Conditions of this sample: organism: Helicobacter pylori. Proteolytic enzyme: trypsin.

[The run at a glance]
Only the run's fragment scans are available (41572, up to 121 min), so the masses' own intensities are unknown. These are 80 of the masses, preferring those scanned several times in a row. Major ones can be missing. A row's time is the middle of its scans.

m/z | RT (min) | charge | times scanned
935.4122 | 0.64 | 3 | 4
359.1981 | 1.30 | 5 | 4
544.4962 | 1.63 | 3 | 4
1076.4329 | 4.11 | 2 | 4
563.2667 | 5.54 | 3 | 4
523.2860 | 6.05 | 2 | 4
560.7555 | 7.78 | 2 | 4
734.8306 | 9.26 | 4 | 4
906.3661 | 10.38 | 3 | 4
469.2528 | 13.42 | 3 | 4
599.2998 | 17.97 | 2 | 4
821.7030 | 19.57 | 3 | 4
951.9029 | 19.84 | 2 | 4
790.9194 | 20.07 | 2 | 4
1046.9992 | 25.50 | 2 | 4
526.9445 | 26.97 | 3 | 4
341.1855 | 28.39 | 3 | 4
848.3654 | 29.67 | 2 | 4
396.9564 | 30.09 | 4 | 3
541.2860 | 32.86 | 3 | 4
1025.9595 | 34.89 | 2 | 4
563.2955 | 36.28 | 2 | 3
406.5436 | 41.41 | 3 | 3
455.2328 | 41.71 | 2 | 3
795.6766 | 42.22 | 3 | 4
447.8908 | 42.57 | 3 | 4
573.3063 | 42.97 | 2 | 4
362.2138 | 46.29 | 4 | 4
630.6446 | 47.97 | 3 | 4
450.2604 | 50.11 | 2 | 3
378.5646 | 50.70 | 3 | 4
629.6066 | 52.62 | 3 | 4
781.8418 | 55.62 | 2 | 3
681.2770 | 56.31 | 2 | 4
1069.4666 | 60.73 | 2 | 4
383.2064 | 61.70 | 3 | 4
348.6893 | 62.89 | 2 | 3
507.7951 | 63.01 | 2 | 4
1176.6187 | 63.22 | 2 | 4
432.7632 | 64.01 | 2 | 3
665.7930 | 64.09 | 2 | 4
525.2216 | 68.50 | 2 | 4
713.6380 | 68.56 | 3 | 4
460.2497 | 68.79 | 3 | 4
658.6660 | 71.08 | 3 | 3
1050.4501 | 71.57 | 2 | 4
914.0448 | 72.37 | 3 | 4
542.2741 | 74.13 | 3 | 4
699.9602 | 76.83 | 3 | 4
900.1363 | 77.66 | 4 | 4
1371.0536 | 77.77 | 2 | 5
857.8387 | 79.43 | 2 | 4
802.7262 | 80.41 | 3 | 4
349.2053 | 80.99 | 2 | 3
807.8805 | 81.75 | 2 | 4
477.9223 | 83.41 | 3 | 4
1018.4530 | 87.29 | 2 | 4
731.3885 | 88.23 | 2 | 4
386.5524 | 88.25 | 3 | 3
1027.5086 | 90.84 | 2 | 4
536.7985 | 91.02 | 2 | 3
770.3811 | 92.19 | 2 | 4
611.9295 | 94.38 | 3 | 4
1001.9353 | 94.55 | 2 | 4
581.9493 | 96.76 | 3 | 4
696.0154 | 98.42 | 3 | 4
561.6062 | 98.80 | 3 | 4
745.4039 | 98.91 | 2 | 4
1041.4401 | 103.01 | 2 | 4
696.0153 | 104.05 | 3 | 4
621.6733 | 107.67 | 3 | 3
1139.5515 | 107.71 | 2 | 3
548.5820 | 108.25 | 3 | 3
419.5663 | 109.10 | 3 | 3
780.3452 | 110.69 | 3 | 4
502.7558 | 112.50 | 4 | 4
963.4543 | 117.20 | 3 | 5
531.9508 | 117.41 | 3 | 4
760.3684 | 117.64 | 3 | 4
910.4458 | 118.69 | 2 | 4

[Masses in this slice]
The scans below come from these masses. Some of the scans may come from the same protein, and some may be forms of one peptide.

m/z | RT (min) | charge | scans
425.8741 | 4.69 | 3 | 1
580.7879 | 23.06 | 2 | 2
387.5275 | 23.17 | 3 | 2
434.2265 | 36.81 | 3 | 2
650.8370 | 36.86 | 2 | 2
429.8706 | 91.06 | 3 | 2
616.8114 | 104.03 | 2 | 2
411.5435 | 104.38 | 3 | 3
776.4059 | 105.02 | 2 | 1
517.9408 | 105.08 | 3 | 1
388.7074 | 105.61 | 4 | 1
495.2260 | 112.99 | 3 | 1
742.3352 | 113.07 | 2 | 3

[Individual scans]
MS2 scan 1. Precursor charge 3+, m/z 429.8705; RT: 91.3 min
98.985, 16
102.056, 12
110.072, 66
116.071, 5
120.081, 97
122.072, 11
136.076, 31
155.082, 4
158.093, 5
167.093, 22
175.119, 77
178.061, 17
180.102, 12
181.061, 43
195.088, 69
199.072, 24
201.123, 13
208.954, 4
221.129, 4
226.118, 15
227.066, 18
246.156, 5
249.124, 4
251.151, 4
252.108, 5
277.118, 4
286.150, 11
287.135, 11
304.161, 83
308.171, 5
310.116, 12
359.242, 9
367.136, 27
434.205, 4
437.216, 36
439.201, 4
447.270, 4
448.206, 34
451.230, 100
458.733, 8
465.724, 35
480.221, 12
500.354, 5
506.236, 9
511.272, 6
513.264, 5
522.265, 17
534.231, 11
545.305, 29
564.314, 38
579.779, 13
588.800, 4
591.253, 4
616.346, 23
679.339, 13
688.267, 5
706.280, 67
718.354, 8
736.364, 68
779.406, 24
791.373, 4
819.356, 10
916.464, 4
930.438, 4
Candidates:
  EDLGHGDLFER (prob. 99%)
From: nicotinate-nucleotide diphosphorylase (carboxylating) (F7218_02170, A0A7K1NZN9)
Ions assigned: a1 (102.056); H immonium (110.072); F immonium (120.081); y1-17 (158.093); int. GH-28 (167.093); y1 (175.119); int. GH (195.088); y3^2 (226.118); b2-18 (227.066); int. FE-28 (249.124); int. GHG (252.108); int. FE (277.118); y2-18 (286.150); y2-17 (287.135); y2 (304.161); int. LGH (308.171); int. HGD (310.116); int. GHGD (367.136); y3-17 (434.205); y7^2 (437.216); y3 (451.230); y8^2 (465.724); y9-18^2 (513.264); y9^2 (522.265); b5-18 (534.231); y4 (564.314); y10^2 (579.779); b6-18 (591.253); y5 (679.339); b7-18 (706.280); y6-18 (718.354); y6 (736.364); b8-18 (819.356); y8 (930.438)
Probable co-eluting peptide: LM(ox)LHYAGELAR (3+, m/z 430.56): y2 (246.156); y3 (359.242); b4 (511.272); y5 (545.305); y7 (779.406); y8 (916.464)

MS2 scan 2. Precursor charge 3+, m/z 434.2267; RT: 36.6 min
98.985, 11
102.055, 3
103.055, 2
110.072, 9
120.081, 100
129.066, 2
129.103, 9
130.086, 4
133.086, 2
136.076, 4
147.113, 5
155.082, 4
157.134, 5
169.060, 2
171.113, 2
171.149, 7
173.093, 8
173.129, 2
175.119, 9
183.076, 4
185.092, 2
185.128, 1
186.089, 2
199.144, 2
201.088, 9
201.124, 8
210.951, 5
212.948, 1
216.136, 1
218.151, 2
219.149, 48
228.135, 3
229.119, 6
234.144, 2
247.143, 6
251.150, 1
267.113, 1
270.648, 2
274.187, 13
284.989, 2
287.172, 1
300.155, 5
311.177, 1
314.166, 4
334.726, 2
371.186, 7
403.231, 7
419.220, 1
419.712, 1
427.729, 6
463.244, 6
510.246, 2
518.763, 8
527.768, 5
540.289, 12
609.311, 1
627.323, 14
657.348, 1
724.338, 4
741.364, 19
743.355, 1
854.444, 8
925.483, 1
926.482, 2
Candidates:
  FVEALNSHEVR (prob. 99%)
From: nicotinate-nucleotide diphosphorylase (carboxylating) (F7218_02170, A0A7K1NZN9)
Ions assigned: E immonium (102.055); H immonium (110.072); F immonium (120.081); int. AL-28 (157.134); int. EA-28 (173.093); y1 (175.119); int. EA-18 (183.076); int. AL (185.128); int. EA (201.088); int. VE-28 (201.124); a2 (219.149); int. LN (228.135); int. VE (229.119); b2 (247.143); y4^2 (270.648); y2 (274.187); int. VEA (300.155); y5^2 (314.166); y6^2 (371.186); y3 (403.231); y7^2 (427.729); y8^2 (463.244); y9-18^2 (518.763); y9^2 (527.768); y4 (540.289); y5-18 (609.311); y5 (627.323); y6-17 (724.338); y6 (741.364); y7 (854.444); y8 (925.483)

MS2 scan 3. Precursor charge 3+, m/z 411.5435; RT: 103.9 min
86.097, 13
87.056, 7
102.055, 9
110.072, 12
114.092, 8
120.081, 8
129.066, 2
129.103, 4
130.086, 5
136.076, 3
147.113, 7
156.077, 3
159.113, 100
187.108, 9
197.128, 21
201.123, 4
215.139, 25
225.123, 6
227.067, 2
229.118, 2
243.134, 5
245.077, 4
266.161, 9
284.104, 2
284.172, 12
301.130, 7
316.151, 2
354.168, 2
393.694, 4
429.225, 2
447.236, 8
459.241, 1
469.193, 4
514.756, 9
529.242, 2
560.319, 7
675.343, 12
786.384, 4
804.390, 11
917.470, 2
Candidates:
  SVELEDLYHK (prob. 99%)
From: HP0268 domain-containing protein (B0X41_04110, A0A024C6E8)
Ions assigned: L/I immonium (86.097); E immonium (102.055); H immonium (110.072); y1-18 (129.103); y1-17 (130.086); Y immonium (136.076); y1 (147.113); a2 (159.113); b2 (187.108); int. VE-28 (201.123); int. EL-28 (215.139); int. EL-18 (225.123); int. ED-18 (227.067); int. VE (229.118); int. EL (243.134); int. ED (245.077); y2-18 (266.161); y2 (284.172); int. YH (301.130); b3 (316.151); y6-18^2 (393.694); y3-18 (429.225); y3 (447.236); y7^2 (459.241); y8-18^2 (514.756); int. DLYH (529.242); y4 (560.319); y5 (675.343); b7 (786.384); y6 (804.390); y7 (917.470)

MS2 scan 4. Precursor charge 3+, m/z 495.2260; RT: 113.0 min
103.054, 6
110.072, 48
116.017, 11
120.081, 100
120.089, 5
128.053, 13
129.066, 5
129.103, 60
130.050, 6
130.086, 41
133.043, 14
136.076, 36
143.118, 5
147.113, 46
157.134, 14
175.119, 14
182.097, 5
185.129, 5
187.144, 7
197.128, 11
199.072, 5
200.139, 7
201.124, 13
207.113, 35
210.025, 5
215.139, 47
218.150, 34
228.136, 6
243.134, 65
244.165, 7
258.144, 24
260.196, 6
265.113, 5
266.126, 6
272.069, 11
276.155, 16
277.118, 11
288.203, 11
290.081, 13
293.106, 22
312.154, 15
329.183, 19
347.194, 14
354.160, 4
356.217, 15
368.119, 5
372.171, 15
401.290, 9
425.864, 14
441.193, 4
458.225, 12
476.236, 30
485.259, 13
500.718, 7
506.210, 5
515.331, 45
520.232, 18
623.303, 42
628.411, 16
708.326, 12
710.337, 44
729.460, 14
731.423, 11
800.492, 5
Candidates:
  IEIEC(cam)ESFEEAK (prob. 99%)
From: nicotinate-nucleotide diphosphorylase (carboxylating) (F7218_02170, A0A7K1NZN9)
Ions assigned: F immonium (120.081); y1-18 (129.103); y1-17 (130.086); C(cam) immonium (133.043); y1 (147.113); y2-18 (200.139); y2-17 (201.124); a2 (215.139); y2 (218.150); b2 (243.134); int. EC(cam)-18 (272.069); int. FE (277.118); int. EC(cam) (290.081); y5^2 (312.154); y3-18 (329.183); y3 (347.194); b3 (356.217); y4-18 (458.225); y4 (476.236); b4 (485.259); y5 (623.303); y6 (710.337)
Probable co-eluting peptide: AYHQSVATLNLIR (3+, m/z 495.94): y1 (175.119); y2 (288.203); y3 (401.290); y4 (515.331); y5 (628.411); y6 (729.460)

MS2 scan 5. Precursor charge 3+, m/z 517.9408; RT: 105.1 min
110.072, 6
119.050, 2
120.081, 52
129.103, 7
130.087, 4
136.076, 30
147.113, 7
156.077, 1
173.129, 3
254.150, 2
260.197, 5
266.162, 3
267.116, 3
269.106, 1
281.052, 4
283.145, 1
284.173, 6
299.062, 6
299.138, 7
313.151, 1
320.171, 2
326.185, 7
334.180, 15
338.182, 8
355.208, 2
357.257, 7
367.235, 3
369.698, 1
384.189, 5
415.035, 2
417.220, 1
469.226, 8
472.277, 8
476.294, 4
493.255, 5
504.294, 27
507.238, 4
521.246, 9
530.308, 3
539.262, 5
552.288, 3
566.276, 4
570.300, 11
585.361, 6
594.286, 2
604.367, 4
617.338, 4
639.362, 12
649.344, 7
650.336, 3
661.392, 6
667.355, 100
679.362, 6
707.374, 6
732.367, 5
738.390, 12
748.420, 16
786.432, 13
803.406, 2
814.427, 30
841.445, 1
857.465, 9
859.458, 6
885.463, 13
Candidates:
  RSIFYFAPTNAHK (prob. 99%)
From: HP0268 domain-containing protein (B0X41_04110, A0A024C6E8)
Ions assigned: H immonium (110.072); F immonium (120.081); y1-18 (129.103); y1-17 (130.087); Y immonium (136.076); y1 (147.113); y2-18 (266.162); y2 (284.173); int. PTN (313.151); b5^2 (334.180); y3-17 (338.182); y3 (355.208); y7^2 (369.698); int. APTN (384.189); b4 (504.294); int. PTNAH (521.246); y5-18 (552.288); y5 (570.300); a5 (639.362); b5-18 (649.344); b5-17 (650.336); b5 (667.355); y7 (738.390); a6 (786.432); b6 (814.427); a7 (857.465); b7 (885.463)
Probable co-eluting peptide: MQNATSLADSLNQR (3+, m/z 516.92): y3 (417.220); y4 (530.308); y5 (617.338); y6 (732.367); y7 (803.406)

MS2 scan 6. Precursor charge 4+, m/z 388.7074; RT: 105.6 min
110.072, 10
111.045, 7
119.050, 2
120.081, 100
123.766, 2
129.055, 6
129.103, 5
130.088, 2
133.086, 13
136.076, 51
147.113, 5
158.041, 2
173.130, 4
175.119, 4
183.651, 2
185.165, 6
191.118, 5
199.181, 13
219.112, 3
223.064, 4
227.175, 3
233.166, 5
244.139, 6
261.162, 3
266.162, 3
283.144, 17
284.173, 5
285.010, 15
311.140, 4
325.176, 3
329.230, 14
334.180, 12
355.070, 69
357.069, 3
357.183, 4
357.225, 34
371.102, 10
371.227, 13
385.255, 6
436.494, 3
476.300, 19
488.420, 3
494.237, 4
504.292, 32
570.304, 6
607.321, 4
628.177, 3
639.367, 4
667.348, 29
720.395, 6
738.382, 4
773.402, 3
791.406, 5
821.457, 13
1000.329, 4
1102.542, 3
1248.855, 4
Same neutral mass as scan 5, in a different charge state. Recurring here: that scan's b4, b5, b5^2, y1, y2, y5 and y7.
Candidates:
  RSIFYFAPTNAHK (prob. 99%)
From: HP0268 domain-containing protein (B0X41_04110, A0A024C6E8)
Ions assigned: H immonium (110.072); F immonium (120.081); y1-18 (129.103); y1-17 (130.088); Y immonium (136.076); y1 (147.113); int. FA-28 (191.118); int. FA (219.112); b2 (244.139); y2-18 (266.162); int. FY-28 (283.144); y2 (284.173); int. FY (311.140); b5-18^2 (325.176); a3 (329.230); b5^2 (334.180); b3 (357.225); a4 (476.300); b4 (504.292); y5 (570.304); b5 (667.348); y7 (738.382)

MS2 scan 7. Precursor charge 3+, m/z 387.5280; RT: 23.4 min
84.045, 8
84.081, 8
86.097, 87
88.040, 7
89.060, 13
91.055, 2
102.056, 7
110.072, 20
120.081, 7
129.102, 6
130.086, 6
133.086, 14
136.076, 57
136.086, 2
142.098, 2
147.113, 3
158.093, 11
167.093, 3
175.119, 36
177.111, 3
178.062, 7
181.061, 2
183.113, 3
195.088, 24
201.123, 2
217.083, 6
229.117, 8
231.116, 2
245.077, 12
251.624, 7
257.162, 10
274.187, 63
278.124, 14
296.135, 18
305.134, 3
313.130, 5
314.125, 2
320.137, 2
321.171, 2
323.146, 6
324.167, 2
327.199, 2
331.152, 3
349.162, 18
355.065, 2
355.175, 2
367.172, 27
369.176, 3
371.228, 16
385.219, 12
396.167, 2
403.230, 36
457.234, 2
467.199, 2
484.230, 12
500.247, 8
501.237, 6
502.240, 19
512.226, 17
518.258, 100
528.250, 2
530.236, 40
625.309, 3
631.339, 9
Candidates:
  GHTAYLDEVR (prob. 99%)
From: HP0268 domain-containing protein (B0X41_04110, A0A024C6E8)
Ions assigned: E-18 immonium (84.045); L/I immonium (86.097); D immonium (88.040); E immonium (102.056); H immonium (110.072); Y immonium (136.076); y1-17 (158.093); a2 (167.093); y1 (175.119); b2 (195.088); int. LD-28 (201.123); int. DE-28 (217.083); int. LD (229.117); int. DE (245.077); y2-17 (257.162); y2 (274.187); b3-18 (278.124); b3 (296.135); b4-18 (349.162); b4 (367.172); y3-18 (385.219); y3 (403.230); y4-18 (500.247); a5 (502.240); b5-18 (512.226); y4 (518.258); b5 (530.236); b6-18 (625.309); y5 (631.339)

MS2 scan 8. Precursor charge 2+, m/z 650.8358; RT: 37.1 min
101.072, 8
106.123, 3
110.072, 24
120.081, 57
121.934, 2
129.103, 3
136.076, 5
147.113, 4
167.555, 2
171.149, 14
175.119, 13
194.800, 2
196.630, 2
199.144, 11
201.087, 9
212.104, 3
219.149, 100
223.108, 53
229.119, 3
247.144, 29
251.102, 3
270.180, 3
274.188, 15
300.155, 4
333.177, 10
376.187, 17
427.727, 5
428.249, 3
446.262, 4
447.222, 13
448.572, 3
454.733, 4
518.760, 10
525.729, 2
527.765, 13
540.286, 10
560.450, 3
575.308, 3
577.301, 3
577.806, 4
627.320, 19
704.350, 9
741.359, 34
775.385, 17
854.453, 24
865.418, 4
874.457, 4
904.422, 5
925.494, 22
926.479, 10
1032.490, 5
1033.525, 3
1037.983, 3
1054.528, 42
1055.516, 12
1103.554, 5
Same neutral mass as scan 2, at another charge. Shared peaks include that scan's y2, y4, y5, y6, y7, y7^2, y8 and y9^2.
Candidates:
  FVEALNSHEVR (prob. 99%)
From: nicotinate-nucleotide diphosphorylase (carboxylating) (F7218_02170, A0A7K1NZN9)
Ions assigned: H immonium (110.072); F immonium (120.081); y1 (175.119); int. EA (201.087); a2 (219.149); int. VE (229.119); b2 (247.144); y2 (274.188); int. VEA (300.155); b3 (376.187); y7^2 (427.727); b4 (447.222); y8-17^2 (454.733); y9-18^2 (518.760); y9^2 (527.765); y4 (540.286); y10^2 (577.301); y10^2 iso1 (577.806); y5 (627.320); y6 (741.359); y7 (854.453); y8 (925.494); y9 (1054.528)
Probable co-eluting peptide: VVASAVANGSLDAK (2+, m/z 651.36): y1 (147.113); b2 (199.144); b3 (270.180); y3 (333.177); b5 (428.249); y4 (446.262); y9 (874.457)

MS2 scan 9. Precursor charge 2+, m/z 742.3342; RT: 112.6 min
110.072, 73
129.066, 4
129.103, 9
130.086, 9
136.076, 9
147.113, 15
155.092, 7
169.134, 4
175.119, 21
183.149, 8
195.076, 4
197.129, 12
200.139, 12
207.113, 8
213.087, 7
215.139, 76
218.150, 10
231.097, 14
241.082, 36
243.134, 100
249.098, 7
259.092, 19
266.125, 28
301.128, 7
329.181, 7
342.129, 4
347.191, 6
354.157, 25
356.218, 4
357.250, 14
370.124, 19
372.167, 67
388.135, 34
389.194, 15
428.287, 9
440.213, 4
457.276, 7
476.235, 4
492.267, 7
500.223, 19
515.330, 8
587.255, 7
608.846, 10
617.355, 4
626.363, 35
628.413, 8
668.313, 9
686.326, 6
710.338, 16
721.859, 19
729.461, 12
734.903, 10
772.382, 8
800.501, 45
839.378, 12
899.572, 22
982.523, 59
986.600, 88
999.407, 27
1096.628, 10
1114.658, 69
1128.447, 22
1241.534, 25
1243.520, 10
The same neutral mass as scan 4, at another charge and at about the same time. Shared peaks include that scan's b2, b3, y1, y2, y3, y4 and y6.
Candidates:
  IEIEC(cam)ESFEEAK (prob. 99%)
From: nicotinate-nucleotide diphosphorylase (carboxylating) (F7218_02170, A0A7K1NZN9)
Ions assigned: y1-18 (129.103); y1-17 (130.086); y1 (147.113); y2-18 (200.139); a2 (215.139); y2 (218.150); b2 (243.134); y3-18 (329.181); y3 (347.191); b3 (356.218); y4 (476.235); y6 (710.338); y7 (839.378); y8 (999.407); y9 (1128.447); y10 (1241.534)

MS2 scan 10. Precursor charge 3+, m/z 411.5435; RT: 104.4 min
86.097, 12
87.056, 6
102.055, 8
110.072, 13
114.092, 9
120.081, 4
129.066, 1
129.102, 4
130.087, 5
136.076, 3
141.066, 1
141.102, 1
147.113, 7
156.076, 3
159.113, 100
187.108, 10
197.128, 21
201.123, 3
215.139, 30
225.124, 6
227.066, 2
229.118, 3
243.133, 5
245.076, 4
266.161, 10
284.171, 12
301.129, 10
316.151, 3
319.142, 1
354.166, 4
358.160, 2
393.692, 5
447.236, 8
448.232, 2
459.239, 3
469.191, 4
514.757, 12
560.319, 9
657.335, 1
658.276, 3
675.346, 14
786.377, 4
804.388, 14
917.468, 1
The same precursor as scan 3. Shared peaks include scan 3's y1, y2, y3, y4, y5, y6, y7 and y7^2.
Candidates:
  SVELEDLYHK (prob. 99%)
From: HP0268 domain-containing protein (B0X41_04110, A0A024C6E8)
Ions assigned: L/I immonium (86.097); E immonium (102.055); H immonium (110.072); y1-18 (129.102); y1-17 (130.087); Y immonium (136.076); y1 (147.113); a2 (159.113); b2 (187.108); int. VE-28 (201.123); int. EL-28 (215.139); int. EL-18 (225.124); int. ED-18 (227.066); int. VE (229.118); int. EL (243.133); int. ED (245.076); y2-18 (266.161); y2 (284.171); int. YH (301.129); b3 (316.151); int. LED (358.160); y6-18^2 (393.692); y3 (447.236); y7^2 (459.239); y8-18^2 (514.757); y4 (560.319); y5-18 (657.335); y5 (675.346); y6 (804.388); y7 (917.468)

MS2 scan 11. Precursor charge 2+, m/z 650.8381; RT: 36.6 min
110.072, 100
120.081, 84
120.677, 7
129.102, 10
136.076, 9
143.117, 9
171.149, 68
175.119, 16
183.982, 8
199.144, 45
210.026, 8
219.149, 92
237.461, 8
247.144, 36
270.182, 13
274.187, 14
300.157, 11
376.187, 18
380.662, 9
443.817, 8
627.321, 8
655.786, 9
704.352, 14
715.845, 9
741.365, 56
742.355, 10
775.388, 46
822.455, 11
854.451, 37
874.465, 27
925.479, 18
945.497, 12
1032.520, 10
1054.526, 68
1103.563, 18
The same neutral mass as scan 2, at another charge and at about the same time. Recurring here: scan 2's b2, y1, y2, y5, y6, y7 and y8.
Candidates:
  FVEALNSHEVR (prob. 99%)
From: nicotinate-nucleotide diphosphorylase (carboxylating) (F7218_02170, A0A7K1NZN9)
Ions assigned: H immonium (110.072); F immonium (120.081); y1 (175.119); a2 (219.149); b2 (247.144); y2 (274.187); int. VEA (300.157); b3 (376.187); y5 (627.321); y6 (741.365); y7 (854.451); y8 (925.479); y9 (1054.526)
Probable co-eluting peptide: VVASAVANGSLDAK (2+, m/z 651.36): b2 (199.144); b3 (270.182); y9 (874.465); y10 (945.497); y12 (1103.563)

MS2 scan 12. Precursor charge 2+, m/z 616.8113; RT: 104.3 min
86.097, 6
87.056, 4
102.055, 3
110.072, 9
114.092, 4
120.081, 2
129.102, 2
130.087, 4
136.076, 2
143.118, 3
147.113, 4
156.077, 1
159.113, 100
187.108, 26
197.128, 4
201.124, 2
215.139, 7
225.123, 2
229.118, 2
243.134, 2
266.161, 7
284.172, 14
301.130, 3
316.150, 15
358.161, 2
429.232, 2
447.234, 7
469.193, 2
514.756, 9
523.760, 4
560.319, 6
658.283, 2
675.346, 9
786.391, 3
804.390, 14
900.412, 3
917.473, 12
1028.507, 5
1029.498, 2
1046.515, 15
Same neutral mass as scan 3, in a different charge state and at about the same time. Recurring here: that scan's b7, y1, y2, y3, y4, y5, y6 and y7.
Candidates:
  SVELEDLYHK (prob. 99%)
From: HP0268 domain-containing protein (B0X41_04110, A0A024C6E8)
Ions assigned: L/I immonium (86.097); E immonium (102.055); H immonium (110.072); y1-18 (129.102); y1-17 (130.087); Y immonium (136.076); y1 (147.113); a2 (159.113); b2 (187.108); int. VE-28 (201.124); int. EL-28 (215.139); int. EL-18 (225.123); int. VE (229.118); int. EL (243.134); y2-18 (266.161); y2 (284.172); int. YH (301.130); b3 (316.150); int. LED (358.161); b4 (429.232); y3 (447.234); y8-18^2 (514.756); y8^2 (523.760); y4 (560.319); y5 (675.346); b7 (786.391); y6 (804.390); y7 (917.473); y8-18 (1028.507); y8-17 (1029.498); y8 (1046.515)

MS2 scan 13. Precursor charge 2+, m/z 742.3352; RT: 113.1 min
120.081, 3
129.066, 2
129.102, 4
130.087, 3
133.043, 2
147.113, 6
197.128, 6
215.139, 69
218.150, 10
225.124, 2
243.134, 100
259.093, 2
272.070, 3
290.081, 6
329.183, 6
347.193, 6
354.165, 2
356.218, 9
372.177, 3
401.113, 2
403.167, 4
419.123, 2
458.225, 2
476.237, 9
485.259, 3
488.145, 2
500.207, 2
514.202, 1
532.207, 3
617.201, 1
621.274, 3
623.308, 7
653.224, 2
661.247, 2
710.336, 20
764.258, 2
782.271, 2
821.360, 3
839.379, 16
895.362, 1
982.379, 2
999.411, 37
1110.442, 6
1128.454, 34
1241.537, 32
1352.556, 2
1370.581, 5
Same neutral mass as scan 4, at another charge and at about the same time. The peaks in common include scan 4's b3, b4, y1, y2, y3, y4, y5 and y6.
Candidates:
  IEIEC(cam)ESFEEAK (prob. 99%)
From: nicotinate-nucleotide diphosphorylase (carboxylating) (F7218_02170, A0A7K1NZN9)
Ions assigned: F immonium (120.081); y1-18 (129.102); y1-17 (130.087); C(cam) immonium (133.043); y1 (147.113); a2 (215.139); y2 (218.150); b2-18 (225.124); b2 (243.134); int. EE (259.093); int. EC(cam)-18 (272.070); int. EC(cam) (290.081); y3-18 (329.183); y3 (347.193); int. EIE-18 (354.165); b3 (356.218); int. EIE (372.177); int. EC(cam)E-18 (401.113); int. IEC(cam) (403.167); int. EC(cam)E (419.123); y4-18 (458.225); y4 (476.237); b4 (485.259); y8^2 (500.207); int. EIEC(cam) (532.207); y10^2 (621.274); y5 (623.308); y6 (710.336); y7 (839.379); y8-17 (982.379); y8 (999.411); y9-18 (1110.442); y9 (1128.454); y10 (1241.537); y11 (1370.581)

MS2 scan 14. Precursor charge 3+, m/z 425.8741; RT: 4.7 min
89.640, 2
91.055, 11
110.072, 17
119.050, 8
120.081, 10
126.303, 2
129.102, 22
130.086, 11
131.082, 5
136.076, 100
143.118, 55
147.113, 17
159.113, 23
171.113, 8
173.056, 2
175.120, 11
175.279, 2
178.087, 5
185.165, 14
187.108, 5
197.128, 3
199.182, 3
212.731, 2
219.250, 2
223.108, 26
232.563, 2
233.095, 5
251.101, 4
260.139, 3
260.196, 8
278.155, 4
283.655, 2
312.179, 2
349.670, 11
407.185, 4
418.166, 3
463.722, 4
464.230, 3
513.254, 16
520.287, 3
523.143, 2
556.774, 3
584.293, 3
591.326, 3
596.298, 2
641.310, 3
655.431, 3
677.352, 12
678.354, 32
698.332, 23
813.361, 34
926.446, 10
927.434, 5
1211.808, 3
Candidates:
  YSVLN(deam)GGASNHR (prob. 99%)
From: nicotinate-nucleotide diphosphorylase (carboxylating) (F7218_02170, A0A7K1NZN9)
Ions assigned: H immonium (110.072); Y immonium (136.076); int. SV-28 (159.113); int. N(deam)G (173.056); y1 (175.120); int. SV (187.108); a2 (223.108); b2-18 (233.095); b2 (251.101); y2 (312.179); y7^2 (349.670); y8^2 (407.185); y9^2 (463.722); y4 (513.254); y11^2 (556.774); y5 (584.293); y6 (641.310); y7 (698.332); y8 (813.361); y9 (926.446)

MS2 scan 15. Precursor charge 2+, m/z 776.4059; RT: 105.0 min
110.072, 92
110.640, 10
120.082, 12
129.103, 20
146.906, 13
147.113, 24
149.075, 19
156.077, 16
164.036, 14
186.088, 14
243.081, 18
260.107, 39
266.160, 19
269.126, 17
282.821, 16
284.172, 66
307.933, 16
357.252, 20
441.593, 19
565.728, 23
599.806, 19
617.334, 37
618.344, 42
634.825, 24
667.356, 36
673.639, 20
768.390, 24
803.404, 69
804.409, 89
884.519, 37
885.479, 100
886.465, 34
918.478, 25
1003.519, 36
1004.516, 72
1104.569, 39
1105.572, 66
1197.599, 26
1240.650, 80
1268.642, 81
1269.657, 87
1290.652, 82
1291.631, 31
The same neutral mass as scan 6, at another charge. Recurring here: scan 6's b5, y1 and y2.
Candidates:
  RSIFYFAPTNAHK (prob. 90%)
From: HP0268 domain-containing protein (B0X41_04110, A0A024C6E8)
Ions assigned: H immonium (110.072); F immonium (120.082); y1-18 (129.103); y1 (147.113); y2-18 (266.160); y2 (284.172); b11^2 (634.825); b5 (667.356); b10 (1197.599); a11 (1240.650); b11 (1268.642); y11-18 (1290.652)
Probable co-eluting peptide: MQNATSLADSLNQR (2+, m/z 774.87): b2 (260.107); y5 (617.334); y7 (803.404); y9 (1003.519); y10 (1104.569)

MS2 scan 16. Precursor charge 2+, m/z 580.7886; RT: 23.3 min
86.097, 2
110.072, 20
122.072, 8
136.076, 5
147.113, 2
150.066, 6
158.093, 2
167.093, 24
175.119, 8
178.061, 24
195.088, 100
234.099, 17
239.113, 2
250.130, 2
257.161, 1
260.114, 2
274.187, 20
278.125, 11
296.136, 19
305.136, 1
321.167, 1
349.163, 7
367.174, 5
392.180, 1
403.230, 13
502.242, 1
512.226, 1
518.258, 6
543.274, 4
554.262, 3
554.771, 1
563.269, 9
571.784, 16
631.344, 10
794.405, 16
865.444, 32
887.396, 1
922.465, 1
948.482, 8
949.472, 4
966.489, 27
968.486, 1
Same neutral mass as scan 7, in a different charge state and at about the same time. Recurring here: scan 7's b2, b3, b4, y1, y2, y3, y4 and y5.
Candidates:
  GHTAYLDEVR (prob. 99%)
From: HP0268 domain-containing protein (B0X41_04110, A0A024C6E8)
Ions assigned: L/I immonium (86.097); H immonium (110.072); Y immonium (136.076); y1-17 (158.093); a2 (167.093); y1 (175.119); b2 (195.088); int. HT (239.113); y2-17 (257.161); y2 (274.187); b3-18 (278.125); b3 (296.136); b4-18 (349.163); b4 (367.174); int. YLD (392.180); y3 (403.230); b5-18 (512.226); y4 (518.258); y9-18^2 (543.274); p-18^2 (571.784); y5 (631.344); y6 (794.405); y7 (865.444); b8 (887.396); y8-18 (948.482); y8-17 (949.472); y8 (966.489)

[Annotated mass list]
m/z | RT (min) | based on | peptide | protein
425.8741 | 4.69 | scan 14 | YSVLN(deam)GGASNHR | nicotinate-nucleotide diphosphorylase (carboxylating) (A0A7K1NZN9)
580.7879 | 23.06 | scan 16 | GHTAYLDEVR | HP0268 domain-containing protein (A0A024C6E8)
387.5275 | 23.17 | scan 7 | GHTAYLDEVR | HP0268 domain-containing protein (A0A024C6E8)
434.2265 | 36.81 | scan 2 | FVEALNSHEVR | nicotinate-nucleotide diphosphorylase (carboxylating) (A0A7K1NZN9)
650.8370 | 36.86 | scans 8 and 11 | FVEALNSHEVR | nicotinate-nucleotide diphosphorylase (carboxylating) (A0A7K1NZN9)
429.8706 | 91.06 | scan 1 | EDLGHGDLFER | nicotinate-nucleotide diphosphorylase (carboxylating) (A0A7K1NZN9)
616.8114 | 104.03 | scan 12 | SVELEDLYHK | HP0268 domain-containing protein (A0A024C6E8)
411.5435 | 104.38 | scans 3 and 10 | SVELEDLYHK | HP0268 domain-containing protein (A0A024C6E8)
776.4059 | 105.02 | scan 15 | RSIFYFAPTNAHK | HP0268 domain-containing protein (A0A024C6E8)
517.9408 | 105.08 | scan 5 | RSIFYFAPTNAHK | HP0268 domain-containing protein (A0A024C6E8)
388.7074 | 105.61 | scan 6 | RSIFYFAPTNAHK | HP0268 domain-containing protein (A0A024C6E8)
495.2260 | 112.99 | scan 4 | IEIEC(cam)ESFEEAK | nicotinate-nucleotide diphosphorylase (carboxylating) (A0A7K1NZN9)
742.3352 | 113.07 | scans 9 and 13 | IEIEC(cam)ESFEEAK | nicotinate-nucleotide diphosphorylase (carboxylating) (A0A7K1NZN9)

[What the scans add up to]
- Scans 1, 2, 4, 8, 9, 11, 13 and 14: 4 peptides of nicotinate-nucleotide diphosphorylase (carboxylating) (F7218_02170, A0A7K1NZN9). These scans cover residues 13-23, 110-120, 137-148 and 185-196 of its 273 residues.
- Scans 3, 5, 6, 7, 10, 12, 15 and 16: 3 peptides of HP0268 domain-containing protein (B0X41_04110, A0A024C6E8). These scans cover residues 16-25, 31-43 and 56-65 of its 80 residues.